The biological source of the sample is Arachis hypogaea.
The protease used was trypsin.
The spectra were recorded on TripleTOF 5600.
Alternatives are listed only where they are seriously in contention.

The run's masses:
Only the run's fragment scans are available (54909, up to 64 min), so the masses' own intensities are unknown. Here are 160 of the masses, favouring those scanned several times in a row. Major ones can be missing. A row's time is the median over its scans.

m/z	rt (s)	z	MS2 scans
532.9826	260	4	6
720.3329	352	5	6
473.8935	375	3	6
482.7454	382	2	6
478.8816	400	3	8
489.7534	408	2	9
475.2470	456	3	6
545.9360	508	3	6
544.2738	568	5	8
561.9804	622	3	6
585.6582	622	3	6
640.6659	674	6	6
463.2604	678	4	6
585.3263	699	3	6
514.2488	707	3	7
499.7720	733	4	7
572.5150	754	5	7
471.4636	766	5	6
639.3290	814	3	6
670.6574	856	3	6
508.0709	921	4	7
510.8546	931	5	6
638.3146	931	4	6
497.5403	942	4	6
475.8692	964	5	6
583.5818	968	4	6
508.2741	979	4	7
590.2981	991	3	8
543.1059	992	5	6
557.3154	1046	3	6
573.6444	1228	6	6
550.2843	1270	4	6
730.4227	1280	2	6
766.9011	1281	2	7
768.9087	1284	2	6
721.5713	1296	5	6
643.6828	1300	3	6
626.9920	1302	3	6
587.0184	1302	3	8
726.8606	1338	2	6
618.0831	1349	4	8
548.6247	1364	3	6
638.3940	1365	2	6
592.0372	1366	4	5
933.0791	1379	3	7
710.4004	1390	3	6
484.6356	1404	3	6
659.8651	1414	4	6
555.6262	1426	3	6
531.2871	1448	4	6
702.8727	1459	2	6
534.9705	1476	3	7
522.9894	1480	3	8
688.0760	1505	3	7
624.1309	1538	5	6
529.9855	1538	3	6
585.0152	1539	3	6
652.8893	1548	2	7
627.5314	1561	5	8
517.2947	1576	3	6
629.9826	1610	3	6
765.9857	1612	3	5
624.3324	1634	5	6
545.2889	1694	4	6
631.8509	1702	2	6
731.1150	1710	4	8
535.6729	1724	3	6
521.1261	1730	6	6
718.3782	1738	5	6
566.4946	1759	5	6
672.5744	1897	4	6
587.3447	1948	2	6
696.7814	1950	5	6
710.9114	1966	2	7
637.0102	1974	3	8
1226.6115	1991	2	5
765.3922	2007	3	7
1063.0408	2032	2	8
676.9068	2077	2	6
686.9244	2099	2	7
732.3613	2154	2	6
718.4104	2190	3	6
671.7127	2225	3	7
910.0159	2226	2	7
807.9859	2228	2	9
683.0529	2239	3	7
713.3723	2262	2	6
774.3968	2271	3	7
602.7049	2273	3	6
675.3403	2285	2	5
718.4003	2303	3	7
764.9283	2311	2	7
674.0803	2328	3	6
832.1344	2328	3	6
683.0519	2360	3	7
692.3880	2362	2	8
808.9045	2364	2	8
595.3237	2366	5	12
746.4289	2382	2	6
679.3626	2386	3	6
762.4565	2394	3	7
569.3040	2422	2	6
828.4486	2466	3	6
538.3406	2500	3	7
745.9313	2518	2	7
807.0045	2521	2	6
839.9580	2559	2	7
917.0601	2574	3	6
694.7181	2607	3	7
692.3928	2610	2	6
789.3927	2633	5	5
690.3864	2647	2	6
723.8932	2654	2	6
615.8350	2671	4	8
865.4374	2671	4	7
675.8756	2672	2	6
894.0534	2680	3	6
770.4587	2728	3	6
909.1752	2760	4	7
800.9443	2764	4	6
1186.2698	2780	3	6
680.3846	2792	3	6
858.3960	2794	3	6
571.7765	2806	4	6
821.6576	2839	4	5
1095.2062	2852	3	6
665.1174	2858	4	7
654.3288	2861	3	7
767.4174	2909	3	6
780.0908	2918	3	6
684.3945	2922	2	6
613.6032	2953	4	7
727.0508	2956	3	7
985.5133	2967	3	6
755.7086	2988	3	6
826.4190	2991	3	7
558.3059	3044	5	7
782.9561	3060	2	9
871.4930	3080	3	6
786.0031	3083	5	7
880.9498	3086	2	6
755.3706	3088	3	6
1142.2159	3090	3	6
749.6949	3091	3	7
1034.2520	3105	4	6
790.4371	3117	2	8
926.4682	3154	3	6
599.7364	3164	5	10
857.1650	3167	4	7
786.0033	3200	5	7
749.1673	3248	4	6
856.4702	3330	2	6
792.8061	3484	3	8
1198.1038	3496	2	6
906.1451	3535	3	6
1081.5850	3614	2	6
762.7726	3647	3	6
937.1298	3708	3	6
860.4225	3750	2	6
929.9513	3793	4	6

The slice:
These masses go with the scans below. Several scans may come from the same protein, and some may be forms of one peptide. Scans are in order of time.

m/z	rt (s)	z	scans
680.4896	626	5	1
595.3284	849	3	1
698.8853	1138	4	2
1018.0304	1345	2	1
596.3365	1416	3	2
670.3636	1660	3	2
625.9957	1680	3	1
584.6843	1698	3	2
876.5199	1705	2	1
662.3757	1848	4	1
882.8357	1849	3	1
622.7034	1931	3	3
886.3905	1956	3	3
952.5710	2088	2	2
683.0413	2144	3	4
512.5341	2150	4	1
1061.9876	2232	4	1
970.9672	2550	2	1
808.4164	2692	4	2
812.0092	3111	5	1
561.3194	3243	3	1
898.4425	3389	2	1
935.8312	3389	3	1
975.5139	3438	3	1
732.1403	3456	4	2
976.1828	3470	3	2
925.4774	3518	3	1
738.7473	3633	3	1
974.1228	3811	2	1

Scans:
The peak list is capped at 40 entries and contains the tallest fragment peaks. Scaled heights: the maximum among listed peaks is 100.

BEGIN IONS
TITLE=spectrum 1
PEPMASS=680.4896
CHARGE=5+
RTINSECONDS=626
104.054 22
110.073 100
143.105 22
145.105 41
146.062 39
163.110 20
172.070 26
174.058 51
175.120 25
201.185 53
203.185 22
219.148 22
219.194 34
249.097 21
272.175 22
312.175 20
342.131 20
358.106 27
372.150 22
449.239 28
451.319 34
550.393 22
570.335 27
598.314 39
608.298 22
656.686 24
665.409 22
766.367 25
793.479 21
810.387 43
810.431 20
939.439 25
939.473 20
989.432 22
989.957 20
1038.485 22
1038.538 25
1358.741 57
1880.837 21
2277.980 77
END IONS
Fragment annotation:
ion	m/z
y1	175.120
y2	312.175
y3	449.239
y14	1880.837
y15(2+)	989.432
y19	2277.980
b1	174.058
b3-18	358.106
a1	146.062
GGG internal	172.070
NEQ internal	372.150
M immonium	104.054
H immonium	110.073
Ranked matches:
- [Acetyl]-MDSAGNEQFVGGGEPFSHREDEHEHQHHR, very likely
Protein: a variant or close relative of RRM domain-containing protein (Ahy_B05g074493, A0A444YZ31)

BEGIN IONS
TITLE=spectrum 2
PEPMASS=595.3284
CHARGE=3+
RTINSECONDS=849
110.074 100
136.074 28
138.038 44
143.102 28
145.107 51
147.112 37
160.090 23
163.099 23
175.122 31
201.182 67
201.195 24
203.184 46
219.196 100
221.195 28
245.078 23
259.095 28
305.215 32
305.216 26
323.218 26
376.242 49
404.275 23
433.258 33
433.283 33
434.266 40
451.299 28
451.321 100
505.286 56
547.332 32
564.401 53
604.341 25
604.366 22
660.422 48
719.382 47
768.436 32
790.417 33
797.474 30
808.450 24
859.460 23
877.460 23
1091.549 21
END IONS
Fragment annotation:
ion	m/z
y1	451.321
y2	564.401
b1	376.242
b2	505.286
b3	604.366
b4	719.382
b5	790.417
b6	877.460
b8	1091.549
b6-18	859.460
Ranked matches:
- [iTRAQ8plex]-AEVN[Deamidated]ASVDELK[iTRAQ8plex], near certain
Protein: a variant or close relative of asparagine--tRNA ligase (Ahy_B05g074639, A0A444YZE4)

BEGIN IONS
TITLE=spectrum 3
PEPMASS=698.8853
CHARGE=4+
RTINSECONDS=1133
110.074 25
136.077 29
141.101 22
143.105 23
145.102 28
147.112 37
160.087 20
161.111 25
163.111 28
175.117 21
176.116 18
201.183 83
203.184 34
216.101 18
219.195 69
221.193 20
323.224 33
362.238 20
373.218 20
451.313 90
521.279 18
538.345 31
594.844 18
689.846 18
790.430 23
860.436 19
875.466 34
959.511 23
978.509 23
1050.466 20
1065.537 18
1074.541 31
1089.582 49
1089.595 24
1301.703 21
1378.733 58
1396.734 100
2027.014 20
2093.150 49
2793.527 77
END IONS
Fragment annotation: no ion series assigned
Ranked matches: no peptide assigned

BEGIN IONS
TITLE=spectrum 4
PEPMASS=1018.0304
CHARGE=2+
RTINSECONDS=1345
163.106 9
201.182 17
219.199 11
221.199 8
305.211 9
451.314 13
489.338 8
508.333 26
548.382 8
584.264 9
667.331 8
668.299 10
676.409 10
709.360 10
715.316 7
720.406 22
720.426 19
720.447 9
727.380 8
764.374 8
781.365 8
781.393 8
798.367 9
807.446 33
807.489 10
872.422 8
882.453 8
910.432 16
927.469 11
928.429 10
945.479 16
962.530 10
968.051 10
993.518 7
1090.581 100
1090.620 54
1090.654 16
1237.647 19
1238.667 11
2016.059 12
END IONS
Fragment annotation:
ion	m/z
y1	451.314
y2	508.333
y4	720.426
y5	807.446
y8	1090.620
b8	727.380
b10	945.479
b8-18	709.360
b9-17	781.393
b10-18	927.469
whole tag	305.211
Ranked matches:
- LTLGGGNNAFPSVSPDGK[iTRAQ8plex], very likely
Protein: Dipeptidylpeptidase IV N-terminal domain-containing protein (Ahy_A08g038268, A0A445BT13)

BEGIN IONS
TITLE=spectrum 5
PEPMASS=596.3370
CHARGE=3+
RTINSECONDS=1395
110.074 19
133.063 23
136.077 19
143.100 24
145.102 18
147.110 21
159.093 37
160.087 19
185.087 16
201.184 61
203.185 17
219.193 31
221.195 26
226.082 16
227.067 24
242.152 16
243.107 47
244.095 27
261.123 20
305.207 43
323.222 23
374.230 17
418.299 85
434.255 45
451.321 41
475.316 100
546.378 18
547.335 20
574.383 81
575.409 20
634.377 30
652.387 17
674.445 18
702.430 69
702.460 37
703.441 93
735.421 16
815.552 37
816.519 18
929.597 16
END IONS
Fragment annotation:
ion	m/z
y1	451.321
y3	652.387
b1	434.255
b2	547.335
b4	735.421
y3-18	634.377
W immonium	159.093
Ranked matches:
- [iTRAQ8plex]-ELTSTIWSNK[iTRAQ8plex], near certain
Protein: AB hydrolase-1 domain-containing protein (Ahy_A02g005613, A0A445E760)

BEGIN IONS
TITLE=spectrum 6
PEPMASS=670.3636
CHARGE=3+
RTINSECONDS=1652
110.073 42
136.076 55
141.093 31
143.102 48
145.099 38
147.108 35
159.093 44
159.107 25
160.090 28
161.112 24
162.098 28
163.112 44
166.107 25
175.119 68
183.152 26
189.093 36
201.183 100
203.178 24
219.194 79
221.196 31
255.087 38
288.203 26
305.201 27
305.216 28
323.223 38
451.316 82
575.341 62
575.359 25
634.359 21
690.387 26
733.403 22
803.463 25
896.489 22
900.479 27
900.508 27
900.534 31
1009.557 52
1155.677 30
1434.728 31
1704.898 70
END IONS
Fragment annotation:
ion	m/z
y1	175.119
y5	575.359
y6	690.387
y7	803.463
y8	900.508
y10	1155.677
b10	1434.728
b3-18	634.359
Ranked matches:
- [iTRAQ8plex]-AEFSDRVPIN[Deamidated]SIISR, toss-up
Protein: asparagine--tRNA ligase (Ahy_B05g074639, A0A444YZE4), if the peptide is right

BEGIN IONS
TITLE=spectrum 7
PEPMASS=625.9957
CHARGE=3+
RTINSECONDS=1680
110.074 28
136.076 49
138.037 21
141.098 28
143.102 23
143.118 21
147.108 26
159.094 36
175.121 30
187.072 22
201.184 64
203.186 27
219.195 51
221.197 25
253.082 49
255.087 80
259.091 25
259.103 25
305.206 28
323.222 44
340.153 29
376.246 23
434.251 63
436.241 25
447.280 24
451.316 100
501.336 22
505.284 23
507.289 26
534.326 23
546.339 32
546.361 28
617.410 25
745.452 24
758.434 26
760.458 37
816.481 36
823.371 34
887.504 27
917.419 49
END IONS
Fragment annotation: no ion series assigned
Ranked matches: unknown

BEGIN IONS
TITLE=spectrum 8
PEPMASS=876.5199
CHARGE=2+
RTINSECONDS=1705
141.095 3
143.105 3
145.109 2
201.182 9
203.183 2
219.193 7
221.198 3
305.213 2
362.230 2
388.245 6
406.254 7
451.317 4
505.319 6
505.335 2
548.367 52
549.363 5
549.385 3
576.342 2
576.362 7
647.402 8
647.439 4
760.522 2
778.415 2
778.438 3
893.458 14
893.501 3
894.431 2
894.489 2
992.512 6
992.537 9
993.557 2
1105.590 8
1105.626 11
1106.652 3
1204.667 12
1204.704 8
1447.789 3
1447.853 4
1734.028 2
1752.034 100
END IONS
Fragment annotation:
ion	m/z
y1	451.317
y2	548.367
y3	647.439
y4	760.522
b1	406.254
b2	505.335
b3	576.362
b4	647.402
b5	778.438
b6	893.458
b7	992.537
b8	1105.626
b9	1204.704
whole tag	305.213
Ranked matches:
- [iTRAQ8plex]-TVAAMDVLVPK[iTRAQ8plex], near certain
Protein: asparagine--tRNA ligase (Ahy_B05g074639, A0A444YZE4)

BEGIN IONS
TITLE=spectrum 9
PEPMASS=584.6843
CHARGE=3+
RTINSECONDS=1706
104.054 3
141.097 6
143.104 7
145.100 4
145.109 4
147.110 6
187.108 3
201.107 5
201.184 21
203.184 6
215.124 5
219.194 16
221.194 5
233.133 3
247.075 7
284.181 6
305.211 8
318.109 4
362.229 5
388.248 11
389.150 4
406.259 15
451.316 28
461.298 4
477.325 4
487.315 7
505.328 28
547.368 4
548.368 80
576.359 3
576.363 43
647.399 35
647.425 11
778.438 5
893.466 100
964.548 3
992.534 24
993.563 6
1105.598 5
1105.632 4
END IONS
Same neutral mass as scan 8, in a different charge state and at about the same time. Shared peaks include scan 8's b2, b3, b4, b5, b6, b7, y1 and y2.
Fragment annotation:
ion	m/z
y1	451.316
y2	548.368
b1	406.259
b2	505.328
b3	576.363
b4	647.399
b5	778.438
b6	893.466
b7	992.534
b2-18	487.315
MD internal	247.075
AMD internal	318.109
AAMD internal	389.150
M immonium	104.054
whole tag	305.211
Ranked matches:
- [iTRAQ8plex]-TVAAMDVLVPK[iTRAQ8plex], near certain
Protein: asparagine--tRNA ligase (Ahy_B05g074639, A0A444YZE4)

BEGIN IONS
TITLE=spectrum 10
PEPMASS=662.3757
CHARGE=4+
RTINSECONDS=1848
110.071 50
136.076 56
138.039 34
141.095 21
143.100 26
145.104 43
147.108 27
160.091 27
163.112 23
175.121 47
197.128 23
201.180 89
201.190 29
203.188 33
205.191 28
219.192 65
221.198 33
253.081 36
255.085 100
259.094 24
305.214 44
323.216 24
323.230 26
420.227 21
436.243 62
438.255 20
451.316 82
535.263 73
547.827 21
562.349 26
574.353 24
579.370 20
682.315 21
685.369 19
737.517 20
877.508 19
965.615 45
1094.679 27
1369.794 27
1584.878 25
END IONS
Fragment annotation:
ion	m/z
y1	451.316
y2	579.370
b1	737.517
b3	965.615
b4	1094.679
b4(2+)	547.827
b6	1369.794
b8	1584.878
y2-17	562.349
whole tag	305.214
Ranked matches:
- [iTRAQ8plex]-K[iTRAQ8plex]LDEFQSQLQELQK[iTRAQ8plex], near certain
Protein: 65-kDa microtubule-associated protein (Ahy_A01g004680, A0A445EWU8)

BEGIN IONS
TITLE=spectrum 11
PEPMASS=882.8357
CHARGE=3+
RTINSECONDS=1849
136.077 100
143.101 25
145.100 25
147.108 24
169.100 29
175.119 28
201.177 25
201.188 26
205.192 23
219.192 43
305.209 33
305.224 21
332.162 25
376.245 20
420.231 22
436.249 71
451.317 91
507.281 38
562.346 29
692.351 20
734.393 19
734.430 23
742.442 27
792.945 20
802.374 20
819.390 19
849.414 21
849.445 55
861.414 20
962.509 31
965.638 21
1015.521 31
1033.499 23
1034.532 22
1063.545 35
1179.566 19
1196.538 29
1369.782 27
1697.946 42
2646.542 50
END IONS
Fragment annotation:
ion	m/z
y1	451.317
b3	965.638
b6	1369.782
b8(2+)	792.945
b9	1697.946
y2-17	562.346
Ranked matches:
- [iTRAQ8plex]-K[iTRAQ8plex]LDEFQSQLQELQK[iTRAQ8plex], very likely
Protein: 65-kDa microtubule-associated protein (Ahy_A01g004680, A0A445EWU8)

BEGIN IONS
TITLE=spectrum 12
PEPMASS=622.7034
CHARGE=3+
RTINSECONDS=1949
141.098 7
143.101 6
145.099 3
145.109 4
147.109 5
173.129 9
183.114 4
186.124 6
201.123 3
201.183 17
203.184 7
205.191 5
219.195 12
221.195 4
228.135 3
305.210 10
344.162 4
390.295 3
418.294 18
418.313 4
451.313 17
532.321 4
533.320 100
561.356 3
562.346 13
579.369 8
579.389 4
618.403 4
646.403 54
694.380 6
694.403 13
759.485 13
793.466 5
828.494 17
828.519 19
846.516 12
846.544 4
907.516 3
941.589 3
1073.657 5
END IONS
Fragment annotation:
ion	m/z
y1	451.313
y2	579.369
y3	694.403
y4	793.466
y5	907.516
b1	418.294
b2	533.320
b3	646.403
b4	759.485
b5	846.516
b7	1073.657
y2-17	562.346
b6-18	941.589
a1	390.295
a3	618.403
IS-28 internal	173.129
IS internal	201.123
IN internal	228.135
whole tag	305.210
Ranked matches:
- [iTRAQ8plex]-IDIISINVDQK[iTRAQ8plex], near certain
Protein: Dipeptidylpeptidase IV N-terminal domain-containing protein (Ahy_A08g038268, A0A445BT13)

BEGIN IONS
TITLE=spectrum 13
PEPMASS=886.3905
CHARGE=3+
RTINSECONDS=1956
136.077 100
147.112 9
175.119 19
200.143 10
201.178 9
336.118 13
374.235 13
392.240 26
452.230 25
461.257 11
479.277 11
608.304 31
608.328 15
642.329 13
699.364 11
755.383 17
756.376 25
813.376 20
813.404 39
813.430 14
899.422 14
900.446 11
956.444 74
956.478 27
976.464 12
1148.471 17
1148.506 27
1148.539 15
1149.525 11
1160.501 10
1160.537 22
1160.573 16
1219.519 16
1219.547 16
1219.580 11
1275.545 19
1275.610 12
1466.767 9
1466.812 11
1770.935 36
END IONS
Fragment annotation:
ion	m/z
y1	175.119
y4	452.230
y6	608.304
y7	755.383
y9	899.422
y10	956.444
y12	1160.537
y13	1275.545
b1	392.240
b2	479.277
b3	642.329
b4	699.364
b5	756.376
b6	813.404
b7	976.464
b9	1148.506
b10	1219.547
b2-18	461.257
YGD internal	336.118
Y immonium	136.077
Ranked matches:
- [iTRAQ8plex]-SSYGGGYGDAYDGFGGSFGVGGYR, near certain
Protein: RRM domain-containing protein (Ahy_B05g074493, A0A444YZ31)

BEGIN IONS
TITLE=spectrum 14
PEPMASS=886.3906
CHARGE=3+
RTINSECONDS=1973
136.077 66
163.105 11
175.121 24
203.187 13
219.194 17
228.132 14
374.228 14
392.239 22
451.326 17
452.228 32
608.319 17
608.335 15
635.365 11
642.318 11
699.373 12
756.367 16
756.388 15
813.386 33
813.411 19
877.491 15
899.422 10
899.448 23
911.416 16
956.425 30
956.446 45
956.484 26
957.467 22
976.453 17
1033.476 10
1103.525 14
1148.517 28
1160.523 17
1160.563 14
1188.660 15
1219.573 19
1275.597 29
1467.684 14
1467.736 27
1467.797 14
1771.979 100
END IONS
The same precursor as scan 13 and at about the same time. Shared peaks include scan 13's b7, b9, b10, y1, y4, y6, y10 and y12.
Fragment annotation:
ion	m/z
y1	175.121
y4	452.228
y6	608.319
y9	899.448
y10	956.446
y11	1103.525
y12	1160.563
y13	1275.597
b1	392.239
b4	699.373
b5	756.388
b6	813.411
b7	976.453
b8	1033.476
b9	1148.517
b10	1219.573
Y immonium	136.077
Ranked matches:
- [iTRAQ8plex]-SSYGGGYGDAYDGFGGSFGVGGYR, near certain
Protein: RRM domain-containing protein (Ahy_B05g074493, A0A444YZ31)

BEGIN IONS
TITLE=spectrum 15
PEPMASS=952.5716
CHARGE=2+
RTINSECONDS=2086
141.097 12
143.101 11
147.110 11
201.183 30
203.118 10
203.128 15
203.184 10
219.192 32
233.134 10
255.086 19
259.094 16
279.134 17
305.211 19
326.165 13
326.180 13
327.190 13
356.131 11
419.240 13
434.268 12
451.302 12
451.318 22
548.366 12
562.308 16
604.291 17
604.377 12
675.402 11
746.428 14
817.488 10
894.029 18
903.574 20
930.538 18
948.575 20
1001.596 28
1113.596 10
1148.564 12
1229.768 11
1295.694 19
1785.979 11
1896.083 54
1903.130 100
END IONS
Fragment annotation:
ion	m/z
y1	451.318
y5	903.574
y9	1229.768
b2	562.308
b3	675.402
b4	746.428
b5	817.488
b6	930.538
b7	1001.596
whole tag	305.211
Ranked matches:
- [iTRAQ8plex]-EQLAAIAPILEK[iTRAQ8plex], near certain
Protein: 65-kDa microtubule-associated protein (Ahy_A01g004680, A0A445EWU8)

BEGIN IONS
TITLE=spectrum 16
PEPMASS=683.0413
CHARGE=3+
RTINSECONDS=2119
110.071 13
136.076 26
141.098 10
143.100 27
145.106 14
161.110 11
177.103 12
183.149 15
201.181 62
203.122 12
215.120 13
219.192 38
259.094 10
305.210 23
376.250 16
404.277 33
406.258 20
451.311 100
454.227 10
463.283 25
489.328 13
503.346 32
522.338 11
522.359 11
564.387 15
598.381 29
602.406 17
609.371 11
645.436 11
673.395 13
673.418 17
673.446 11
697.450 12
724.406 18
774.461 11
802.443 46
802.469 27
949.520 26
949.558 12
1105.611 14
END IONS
Fragment annotation:
ion	m/z
y1	451.311
y2	522.359
y4	724.406
b1	406.258
b2	463.283
b4	673.418
b5	802.469
b6	949.520
b8	1105.611
a5	774.461
whole tag	305.210
Ranked matches:
- [iTRAQ8plex]-TGPLEFVGFADSAK[iTRAQ8plex], near certain
Protein: Cupin type-1 domain-containing protein (Ahy_A03g016839, A0A445E4H2)

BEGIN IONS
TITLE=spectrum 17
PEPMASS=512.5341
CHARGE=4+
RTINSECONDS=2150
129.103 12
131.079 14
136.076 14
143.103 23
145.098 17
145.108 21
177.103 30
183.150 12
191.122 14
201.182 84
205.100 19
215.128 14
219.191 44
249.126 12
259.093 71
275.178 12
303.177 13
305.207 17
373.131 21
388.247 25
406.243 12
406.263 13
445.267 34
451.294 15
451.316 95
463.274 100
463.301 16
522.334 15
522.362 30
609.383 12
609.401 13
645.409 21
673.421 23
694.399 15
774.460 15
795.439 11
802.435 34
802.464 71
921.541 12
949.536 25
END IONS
The same neutral mass as scan 16, in a different charge state. The peaks in common include that scan's b1, b2, b4, b5, b6, y1 and y2.
Fragment annotation:
ion	m/z
y1	451.316
y2	522.362
y3	609.383
y5	795.439
b1	406.263
b2	463.274
b4	673.421
b5	802.464
b6	949.536
b2-18	445.267
a6	921.541
Ranked matches:
- [iTRAQ8plex]-TGPLEFVGFADSAK[iTRAQ8plex], near certain
Protein: Cupin type-1 domain-containing protein (Ahy_A03g016839, A0A445E4H2)

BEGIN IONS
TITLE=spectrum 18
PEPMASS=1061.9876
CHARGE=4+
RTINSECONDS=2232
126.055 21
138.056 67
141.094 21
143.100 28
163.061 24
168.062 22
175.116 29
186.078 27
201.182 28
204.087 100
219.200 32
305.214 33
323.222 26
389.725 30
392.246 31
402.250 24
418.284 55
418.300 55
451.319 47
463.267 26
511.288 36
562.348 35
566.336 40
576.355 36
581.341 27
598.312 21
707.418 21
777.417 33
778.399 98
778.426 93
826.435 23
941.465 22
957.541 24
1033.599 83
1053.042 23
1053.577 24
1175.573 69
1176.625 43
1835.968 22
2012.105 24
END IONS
Fragment annotation:
ion	m/z
y1	175.116
y3	402.250
b1	418.300
y7-18	826.435
whole tag	305.214
Ranked matches:
- [iTRAQ8plex]-IYFEGYDPC[Carbamidomethyl]YSTYAEEYFNRVDVQSSFHANIR, toss-up
Protein: Carboxypeptidase (Ahy_B09g099524, A0A444XUY3), if the peptide is right

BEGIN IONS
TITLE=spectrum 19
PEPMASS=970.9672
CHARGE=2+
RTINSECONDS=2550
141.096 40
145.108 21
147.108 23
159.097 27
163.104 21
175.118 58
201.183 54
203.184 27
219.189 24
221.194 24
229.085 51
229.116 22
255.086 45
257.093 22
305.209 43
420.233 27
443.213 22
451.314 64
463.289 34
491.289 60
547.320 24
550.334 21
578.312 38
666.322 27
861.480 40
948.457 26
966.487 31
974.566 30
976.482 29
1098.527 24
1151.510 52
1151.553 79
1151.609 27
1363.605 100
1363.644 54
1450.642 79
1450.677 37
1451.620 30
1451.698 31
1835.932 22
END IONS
Fragment annotation:
ion	m/z
y1	175.118
y6	666.322
y10	1151.553
y12	1363.644
y13	1450.677
b1	491.289
b6	976.482
y8-17	948.457
a1	463.289
a2	550.334
Ranked matches:
- [iTRAQ8plex]-WSPDGEWIAFASDR, very likely
Protein: Dipeptidylpeptidase IV N-terminal domain-containing protein (Ahy_A08g038268, A0A445BT13)

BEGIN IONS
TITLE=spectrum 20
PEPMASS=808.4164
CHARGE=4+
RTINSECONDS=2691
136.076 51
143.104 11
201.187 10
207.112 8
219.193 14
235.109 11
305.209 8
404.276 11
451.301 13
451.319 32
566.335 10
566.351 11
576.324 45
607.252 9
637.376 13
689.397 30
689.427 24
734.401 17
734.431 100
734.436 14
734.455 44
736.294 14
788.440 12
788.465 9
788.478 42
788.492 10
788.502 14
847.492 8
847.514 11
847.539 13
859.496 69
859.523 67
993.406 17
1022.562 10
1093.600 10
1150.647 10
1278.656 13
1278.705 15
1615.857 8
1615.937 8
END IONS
Fragment annotation:
ion	m/z
y1	451.319
y2	566.351
y3	637.376
y4	734.436
y5	847.514
b1	404.276
b3	576.324
b5	788.478
b6	859.523
b8	1093.600
b9	1150.647
b10	1278.705
PMGSYA internal	607.252
Y immonium	136.076
Ranked matches:
- [iTRAQ8plex]-VGDLVAYAGQPMGSYAEEQILPADK[iTRAQ8plex], near certain
Protein: Probable quinone oxidoreductase (Ahy_A08g040710, A0A445C0E7)

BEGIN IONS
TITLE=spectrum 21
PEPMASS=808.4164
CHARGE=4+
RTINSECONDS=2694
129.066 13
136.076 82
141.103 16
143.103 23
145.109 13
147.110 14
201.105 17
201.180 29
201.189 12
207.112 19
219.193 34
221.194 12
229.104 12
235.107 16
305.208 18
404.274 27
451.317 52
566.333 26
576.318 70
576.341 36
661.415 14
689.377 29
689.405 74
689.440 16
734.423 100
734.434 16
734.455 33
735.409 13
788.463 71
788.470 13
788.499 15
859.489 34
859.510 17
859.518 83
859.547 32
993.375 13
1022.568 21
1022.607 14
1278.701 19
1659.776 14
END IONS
The same precursor as scan 20 and at about the same time. Recurring here: that scan's b1, b3, b5, b6, b10, y1 and y4.
Fragment annotation:
ion	m/z
y1	451.317
y2	566.333
y4	734.434
b1	404.274
b3	576.318
b4	689.405
b5	788.470
b6	859.518
b7	1022.568
b10	1278.701
a4	661.415
Y immonium	136.076
whole tag	305.208
Ranked matches:
- [iTRAQ8plex]-VGDLVAYAGQPMGSYAEEQILPADK[iTRAQ8plex], very likely
Protein: Probable quinone oxidoreductase (Ahy_A08g040710, A0A445C0E7)

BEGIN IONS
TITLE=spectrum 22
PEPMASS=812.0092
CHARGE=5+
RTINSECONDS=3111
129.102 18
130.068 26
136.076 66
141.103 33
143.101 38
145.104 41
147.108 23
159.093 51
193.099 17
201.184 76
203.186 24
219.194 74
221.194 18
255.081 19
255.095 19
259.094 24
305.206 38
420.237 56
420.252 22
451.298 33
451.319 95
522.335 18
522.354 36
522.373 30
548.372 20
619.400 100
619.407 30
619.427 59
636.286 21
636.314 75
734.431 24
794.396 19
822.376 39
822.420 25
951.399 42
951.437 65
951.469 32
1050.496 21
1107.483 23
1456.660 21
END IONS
Fragment annotation:
ion	m/z
y1	451.319
y2	522.354
y3	619.407
y4	734.431
b1	420.237
b3	636.314
b5	951.437
b6	1050.496
Y immonium	136.076
W immonium	159.093
Ranked matches:
- [iTRAQ8plex]-N[Deamidated]SEWEVGYNAMTDK[iTRAQ8plex]YENLVEAGVIDPAK[iTRAQ8plex], very likely
Protein: RuBisCO large subunit-binding protein subunit alpha (Ahy_A03g016918, A0A445E4X3)

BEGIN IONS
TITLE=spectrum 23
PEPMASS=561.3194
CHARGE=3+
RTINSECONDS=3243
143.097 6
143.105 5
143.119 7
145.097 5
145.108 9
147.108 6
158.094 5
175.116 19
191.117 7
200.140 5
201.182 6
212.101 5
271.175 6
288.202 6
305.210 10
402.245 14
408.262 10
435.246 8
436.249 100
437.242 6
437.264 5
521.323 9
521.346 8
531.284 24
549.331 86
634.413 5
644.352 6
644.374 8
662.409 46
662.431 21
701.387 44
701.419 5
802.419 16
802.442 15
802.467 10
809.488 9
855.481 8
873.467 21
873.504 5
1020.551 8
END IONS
Fragment annotation:
ion	m/z
y1	175.116
y2	288.202
y3	402.245
y4	531.284
y5	644.374
y6	701.387
y7	802.442
y8	873.467
y8(2+)	437.242
y9	1020.551
b1	436.249
b2	549.331
b3	662.431
b4	809.488
y1-17	158.094
y2-17	271.175
y8-18	855.481
a1	408.262
a2	521.346
whole tag	305.210
Ranked matches:
- [iTRAQ8plex]-MILFATGLENIR, near certain
Protein: asparagine--tRNA ligase (Ahy_B05g074639, A0A444YZE4)

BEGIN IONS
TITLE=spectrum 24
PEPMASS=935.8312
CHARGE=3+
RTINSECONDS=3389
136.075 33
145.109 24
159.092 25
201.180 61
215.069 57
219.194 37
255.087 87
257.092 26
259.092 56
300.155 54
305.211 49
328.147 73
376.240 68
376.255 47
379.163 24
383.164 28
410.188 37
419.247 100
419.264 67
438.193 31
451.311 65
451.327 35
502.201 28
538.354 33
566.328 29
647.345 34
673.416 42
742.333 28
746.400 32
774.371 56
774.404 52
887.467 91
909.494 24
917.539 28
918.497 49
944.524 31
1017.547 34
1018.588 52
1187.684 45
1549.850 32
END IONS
Fragment annotation:
ion	m/z
y7	647.345
y10	918.497
y13	1187.684
b1	376.255
b4	673.416
b6	917.539
b7	1018.588
whole tag	305.211
Ranked matches:
- [iTRAQ8plex]-APSLPFTPGM[Oxidation]EAVGIVTAVGSGLTGR, very likely
Protein: Probable quinone oxidoreductase (Ahy_A08g040710, A0A445C0E7)

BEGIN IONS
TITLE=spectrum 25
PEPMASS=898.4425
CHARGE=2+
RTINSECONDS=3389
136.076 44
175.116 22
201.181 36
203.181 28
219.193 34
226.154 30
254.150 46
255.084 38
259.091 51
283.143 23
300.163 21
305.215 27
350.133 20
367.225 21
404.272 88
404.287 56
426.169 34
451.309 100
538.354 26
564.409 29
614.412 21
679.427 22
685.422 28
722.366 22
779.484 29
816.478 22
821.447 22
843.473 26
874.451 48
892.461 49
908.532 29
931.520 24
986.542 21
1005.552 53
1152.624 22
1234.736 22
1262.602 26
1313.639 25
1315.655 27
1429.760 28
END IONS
Fragment annotation:
ion	m/z
b6	892.461
b7	1005.552
b8	1152.624
b6-18	874.451
Y immonium	136.076
whole tag	305.215
Ranked matches:
- [iTRAQ8plex]-NDGLSTIFYDALY, toss-up
Protein: Dipeptidylpeptidase IV N-terminal domain-containing protein (Ahy_A08g038268, A0A445BT13), if the peptide is right

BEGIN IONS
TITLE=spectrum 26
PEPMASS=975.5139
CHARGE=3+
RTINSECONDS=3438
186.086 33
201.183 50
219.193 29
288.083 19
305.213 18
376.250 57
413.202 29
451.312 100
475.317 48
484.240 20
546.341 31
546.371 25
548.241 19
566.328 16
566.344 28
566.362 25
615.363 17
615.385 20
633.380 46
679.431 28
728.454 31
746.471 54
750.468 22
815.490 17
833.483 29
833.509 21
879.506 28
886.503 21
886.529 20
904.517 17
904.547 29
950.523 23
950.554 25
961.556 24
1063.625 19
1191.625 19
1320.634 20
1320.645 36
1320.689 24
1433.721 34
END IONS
Fragment annotation:
ion	m/z
y1	451.312
y2	566.344
y3	679.431
y4	750.468
y5	879.506
y6	950.554
y7	1063.625
b1	376.250
b2	475.317
b4	633.380
b5	746.471
b6	833.509
b7	904.547
b8	961.556
b4-18	615.385
b5-18	728.454
b6-18	815.490
b7-18	886.529
GQ internal	186.086
whole tag	305.213
Ranked matches:
- [iTRAQ8plex]-AVASISAGNDELIGQMIAEAIDK[iTRAQ8plex], very likely
Protein: RuBisCO large subunit-binding protein subunit alpha (Ahy_A03g016918, A0A445E4X3)

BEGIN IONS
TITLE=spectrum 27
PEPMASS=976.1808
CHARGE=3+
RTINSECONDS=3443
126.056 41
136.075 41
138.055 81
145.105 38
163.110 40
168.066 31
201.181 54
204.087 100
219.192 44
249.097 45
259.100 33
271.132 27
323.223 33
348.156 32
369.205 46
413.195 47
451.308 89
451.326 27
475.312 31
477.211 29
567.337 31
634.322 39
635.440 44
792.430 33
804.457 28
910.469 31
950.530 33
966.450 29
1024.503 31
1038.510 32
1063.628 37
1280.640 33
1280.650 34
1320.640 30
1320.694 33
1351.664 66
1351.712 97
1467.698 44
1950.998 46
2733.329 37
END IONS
Fragment annotation:
ion	m/z
y1	451.326
y6	950.530
y7	1063.628
b2	475.312
b11	1320.640
y17-17(2+)	1038.510
Ranked matches:
- [iTRAQ8plex]-AVASISAGN[Deamidated]DELIGQMIAEAIDK[iTRAQ8plex] at M+1, toss-up
- [iTRAQ8plex]-AVASISAGN[Deamidated]DELIGQ[Deamidated]MIAEAIDK[iTRAQ8plex], long shot
The extra dalton could be deamidation or an isotope peak.
Protein: RuBisCO large subunit-binding protein subunit alpha (Ahy_A03g016918, A0A445E4X3), if the peptide is right

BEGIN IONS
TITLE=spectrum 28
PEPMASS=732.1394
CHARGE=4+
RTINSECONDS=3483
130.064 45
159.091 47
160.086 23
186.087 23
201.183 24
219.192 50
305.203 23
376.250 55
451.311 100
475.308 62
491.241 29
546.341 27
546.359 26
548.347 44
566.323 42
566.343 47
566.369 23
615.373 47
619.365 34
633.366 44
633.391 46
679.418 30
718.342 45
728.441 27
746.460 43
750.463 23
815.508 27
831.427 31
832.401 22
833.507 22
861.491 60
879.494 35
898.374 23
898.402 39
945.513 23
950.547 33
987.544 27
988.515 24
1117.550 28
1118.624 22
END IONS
Relative to scan 26, the neutral mass is about 1.01 Da heavier. The peaks in common include that scan's b5, b6, y1, y2, y3, y4, y5 and y6.
Fragment annotation:
ion	m/z
y1	451.311
y2	566.343
y3	679.418
y4	750.463
y5	879.494
y6	950.547
b1	376.250
b3	546.359
b4	633.391
b5	746.460
b6	833.507
y5-18	861.491
b4-18	615.373
b6-18	815.508
GQ internal	186.087
Ranked matches:
- [iTRAQ8plex]-AVASISAGN[Deamidated]DELIGQMIAEAIDK[iTRAQ8plex], toss-up
- [iTRAQ8plex]-AVASISAGNDELIGQ[Deamidated]MIAEAIDK[iTRAQ8plex], long shot
- [iTRAQ8plex]-AVASISAGNDELIGQMIAEAIDK[iTRAQ8plex] at M+1, long shot
Protein: RuBisCO large subunit-binding protein subunit alpha (Ahy_A03g016918, A0A445E4X3)

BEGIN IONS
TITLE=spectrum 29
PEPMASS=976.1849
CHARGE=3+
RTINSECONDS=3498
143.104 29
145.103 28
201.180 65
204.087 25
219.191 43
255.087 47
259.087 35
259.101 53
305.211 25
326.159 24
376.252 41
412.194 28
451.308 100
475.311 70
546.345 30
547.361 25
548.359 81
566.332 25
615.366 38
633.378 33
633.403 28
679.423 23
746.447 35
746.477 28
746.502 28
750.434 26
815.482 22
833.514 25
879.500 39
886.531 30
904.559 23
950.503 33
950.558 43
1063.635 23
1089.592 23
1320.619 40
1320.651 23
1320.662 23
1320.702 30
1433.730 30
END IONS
Fragment annotation:
ion	m/z
y3	679.423
y5	879.500
y6	950.558
y7	1063.635
b1	376.252
b2	475.311
b3	546.345
b4	633.378
b5	746.477
b6	833.514
b11	1320.662
b12	1433.730
b4-18	615.366
b6-18	815.482
b7-18	886.531
whole tag	305.211
Ranked matches:
- [iTRAQ8plex]-AVASISAGN[Deamidated]DELIGQMIAEAIDK[iTRAQ8plex] at M+1, very likely
Protein: RuBisCO large subunit-binding protein subunit alpha (Ahy_A03g016918, A0A445E4X3)

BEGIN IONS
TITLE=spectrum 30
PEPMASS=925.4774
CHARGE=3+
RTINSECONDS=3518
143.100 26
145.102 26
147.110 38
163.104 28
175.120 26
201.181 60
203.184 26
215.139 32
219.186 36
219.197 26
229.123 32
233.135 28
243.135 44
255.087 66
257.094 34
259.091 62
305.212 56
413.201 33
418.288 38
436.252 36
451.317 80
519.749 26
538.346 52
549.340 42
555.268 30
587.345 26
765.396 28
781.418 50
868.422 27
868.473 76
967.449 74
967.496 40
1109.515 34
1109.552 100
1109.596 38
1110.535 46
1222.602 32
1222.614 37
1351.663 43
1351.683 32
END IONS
Fragment annotation:
ion	m/z
y1	451.317
y2	538.346
y6	868.473
b1	436.252
b2	549.340
b8	1109.552
b9	1222.614
b10	1351.663
whole tag	305.212
Ranked matches:
- [iTRAQ8plex]-MLTDSDAALEVLETLSGADSK[iTRAQ8plex], very likely
Protein: RNA-dependent RNA polymerase (Ahy_A01g001895, A0A445EPN6)

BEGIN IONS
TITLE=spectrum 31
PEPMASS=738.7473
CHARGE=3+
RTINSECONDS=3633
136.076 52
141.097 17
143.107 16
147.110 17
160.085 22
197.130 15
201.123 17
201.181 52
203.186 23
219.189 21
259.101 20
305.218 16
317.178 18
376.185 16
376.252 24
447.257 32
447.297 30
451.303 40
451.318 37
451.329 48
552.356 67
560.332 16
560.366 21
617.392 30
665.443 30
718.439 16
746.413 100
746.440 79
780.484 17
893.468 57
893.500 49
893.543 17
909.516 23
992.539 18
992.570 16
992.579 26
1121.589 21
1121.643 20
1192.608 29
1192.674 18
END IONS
Fragment annotation:
ion	m/z
y1	451.318
y2	552.356
y3	665.443
y4	780.484
y5	909.516
b1	376.252
b3	560.366
b4	617.392
b5	746.440
b6	893.500
b7	992.570
b9	1192.674
a5	718.439
EFV internal	376.185
Ranked matches:
- [iTRAQ8plex]-AALGEFVEAIEDLTK[iTRAQ8plex], near certain
Protein: Suppressor of RPS4-RLD 1 (Ahy_Scaffold1g106965, A0A444WTV5)

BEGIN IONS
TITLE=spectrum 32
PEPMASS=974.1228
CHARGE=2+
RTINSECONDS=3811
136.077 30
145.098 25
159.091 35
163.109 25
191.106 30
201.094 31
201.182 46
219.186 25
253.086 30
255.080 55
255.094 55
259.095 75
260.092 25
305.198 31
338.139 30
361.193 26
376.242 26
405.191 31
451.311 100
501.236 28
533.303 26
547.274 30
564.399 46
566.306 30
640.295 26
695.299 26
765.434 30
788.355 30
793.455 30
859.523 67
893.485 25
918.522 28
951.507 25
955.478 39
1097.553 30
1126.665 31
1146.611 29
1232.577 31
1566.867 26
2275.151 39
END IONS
Fragment annotation: no ion series assigned
Ranked matches: no confident match

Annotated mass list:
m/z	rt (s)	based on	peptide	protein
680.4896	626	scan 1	[Acetyl]-MDSAGNEQFVGGGEPFSHREDEHEHQHHR	a variant or close relative of RRM domain-containing protein (A0A444YZ31)
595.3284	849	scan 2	[iTRAQ8plex]-AEVN[Deamidated]ASVDELK[iTRAQ8plex]	a variant or close relative of asparagine--tRNA ligase (A0A444YZE4)
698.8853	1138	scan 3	unknown	-
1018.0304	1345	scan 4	LTLGGGNNAFPSVSPDGK[iTRAQ8plex]	Dipeptidylpeptidase IV N-terminal domain-containing protein (A0A445BT13)
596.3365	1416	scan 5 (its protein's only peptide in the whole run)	[iTRAQ8plex]-ELTSTIWSNK[iTRAQ8plex]	AB hydrolase-1 domain-containing protein (A0A445E760) (rests on one peptide)
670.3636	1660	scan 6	[iTRAQ8plex]-AEFSDRVPIN[Deamidated]SIISR (uncertain)	asparagine--tRNA ligase (A0A444YZE4), if the peptide is right
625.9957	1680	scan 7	unknown	-
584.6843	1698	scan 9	[iTRAQ8plex]-TVAAMDVLVPK[iTRAQ8plex]	asparagine--tRNA ligase (A0A444YZE4)
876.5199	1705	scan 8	[iTRAQ8plex]-TVAAMDVLVPK[iTRAQ8plex]	asparagine--tRNA ligase (A0A444YZE4)
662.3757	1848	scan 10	[iTRAQ8plex]-K[iTRAQ8plex]LDEFQSQLQELQK[iTRAQ8plex]	65-kDa microtubule-associated protein (A0A445EWU8)
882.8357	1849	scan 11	[iTRAQ8plex]-K[iTRAQ8plex]LDEFQSQLQELQK[iTRAQ8plex]	65-kDa microtubule-associated protein (A0A445EWU8)
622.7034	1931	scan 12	[iTRAQ8plex]-IDIISINVDQK[iTRAQ8plex]	Dipeptidylpeptidase IV N-terminal domain-containing protein (A0A445BT13)
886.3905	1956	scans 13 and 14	[iTRAQ8plex]-SSYGGGYGDAYDGFGGSFGVGGYR	RRM domain-containing protein (A0A444YZ31)
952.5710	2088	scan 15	[iTRAQ8plex]-EQLAAIAPILEK[iTRAQ8plex]	65-kDa microtubule-associated protein (A0A445EWU8)
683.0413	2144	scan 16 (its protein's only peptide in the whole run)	[iTRAQ8plex]-TGPLEFVGFADSAK[iTRAQ8plex]	Cupin type-1 domain-containing protein (A0A445E4H2) (rests on one peptide)
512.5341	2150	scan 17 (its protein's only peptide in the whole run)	[iTRAQ8plex]-TGPLEFVGFADSAK[iTRAQ8plex]	Cupin type-1 domain-containing protein (A0A445E4H2) (rests on one peptide)
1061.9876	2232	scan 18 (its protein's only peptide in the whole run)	[iTRAQ8plex]-IYFEGYDPC[Carbamidomethyl]YSTYAEEYFNRVDVQSSFHANIR (uncertain)	Carboxypeptidase (A0A444XUY3), if the peptide is right (rests on one peptide)
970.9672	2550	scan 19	[iTRAQ8plex]-WSPDGEWIAFASDR	Dipeptidylpeptidase IV N-terminal domain-containing protein (A0A445BT13)
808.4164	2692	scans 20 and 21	[iTRAQ8plex]-VGDLVAYAGQPMGSYAEEQILPADK[iTRAQ8plex]	Probable quinone oxidoreductase (A0A445C0E7)
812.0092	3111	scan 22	[iTRAQ8plex]-N[Deamidated]SEWEVGYNAMTDK[iTRAQ8plex]YENLVEAGVIDPAK[iTRAQ8plex]	RuBisCO large subunit-binding protein subunit alpha (A0A445E4X3)
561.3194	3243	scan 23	[iTRAQ8plex]-MILFATGLENIR	asparagine--tRNA ligase (A0A444YZE4)
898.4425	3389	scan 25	[iTRAQ8plex]-NDGLSTIFYDALY (only a guess)	Dipeptidylpeptidase IV N-terminal domain-containing protein (A0A445BT13), if the peptide is right
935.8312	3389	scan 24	[iTRAQ8plex]-APSLPFTPGM[Oxidation]EAVGIVTAVGSGLTGR	Probable quinone oxidoreductase (A0A445C0E7)
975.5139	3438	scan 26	[iTRAQ8plex]-AVASISAGNDELIGQMIAEAIDK[iTRAQ8plex]	RuBisCO large subunit-binding protein subunit alpha (A0A445E4X3)
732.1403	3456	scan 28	[iTRAQ8plex]-AVASISAGN[Deamidated]DELIGQMIAEAIDK[iTRAQ8plex] (modification uncertain)	RuBisCO large subunit-binding protein subunit alpha (A0A445E4X3)
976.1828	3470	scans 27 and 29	[iTRAQ8plex]-AVASISAGN[Deamidated]DELIGQMIAEAIDK[iTRAQ8plex] at M+1	RuBisCO large subunit-binding protein subunit alpha (A0A445E4X3)
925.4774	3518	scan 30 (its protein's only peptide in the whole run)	[iTRAQ8plex]-MLTDSDAALEVLETLSGADSK[iTRAQ8plex]	RNA-dependent RNA polymerase (A0A445EPN6) (rests on one peptide)
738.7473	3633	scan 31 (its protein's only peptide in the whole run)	[iTRAQ8plex]-AALGEFVEAIEDLTK[iTRAQ8plex]	Suppressor of RPS4-RLD 1 (A0A444WTV5) (rests on one peptide)
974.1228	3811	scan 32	unknown	-

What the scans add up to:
- Scans 1, 13 and 14: 2 peptides of RRM domain-containing protein (Ahy_B05g074493, A0A444YZ31) or of its close relatives.
- Scans 2, 8, 9 and 23: 3 peptides of asparagine--tRNA ligase (Ahy_B05g074639, A0A444YZE4) or of its close relatives. Scan 6 may belong here too.
- Scans 4, 12 and 19: 3 peptides of Dipeptidylpeptidase IV N-terminal domain-containing protein (Ahy_A08g038268, A0A445BT13). These scans cover residues 474-484, 491-508 and 550-563 of its 703 residues. Scan 25 may belong here too.
- Scans 10, 11 and 15: 2 peptides of 65-kDa microtubule-associated protein (Ahy_A01g004680, A0A445EWU8). These scans cover residues 102-113 and 163-176 of its 583 residues.
- Scans 20, 21 and 24: 2 peptides of Probable quinone oxidoreductase (Ahy_A08g040710, A0A445C0E7). These scans cover residues 105-130 and 132-156 of its 375 residues.
- Scans 22, 26, 28 and 29: 2 peptides of RuBisCO large subunit-binding protein subunit alpha (Ahy_A03g016918, A0A445E4X3). These scans cover residues 262-284 and 589-616 of its 658 residues. Scan 27 may belong here too.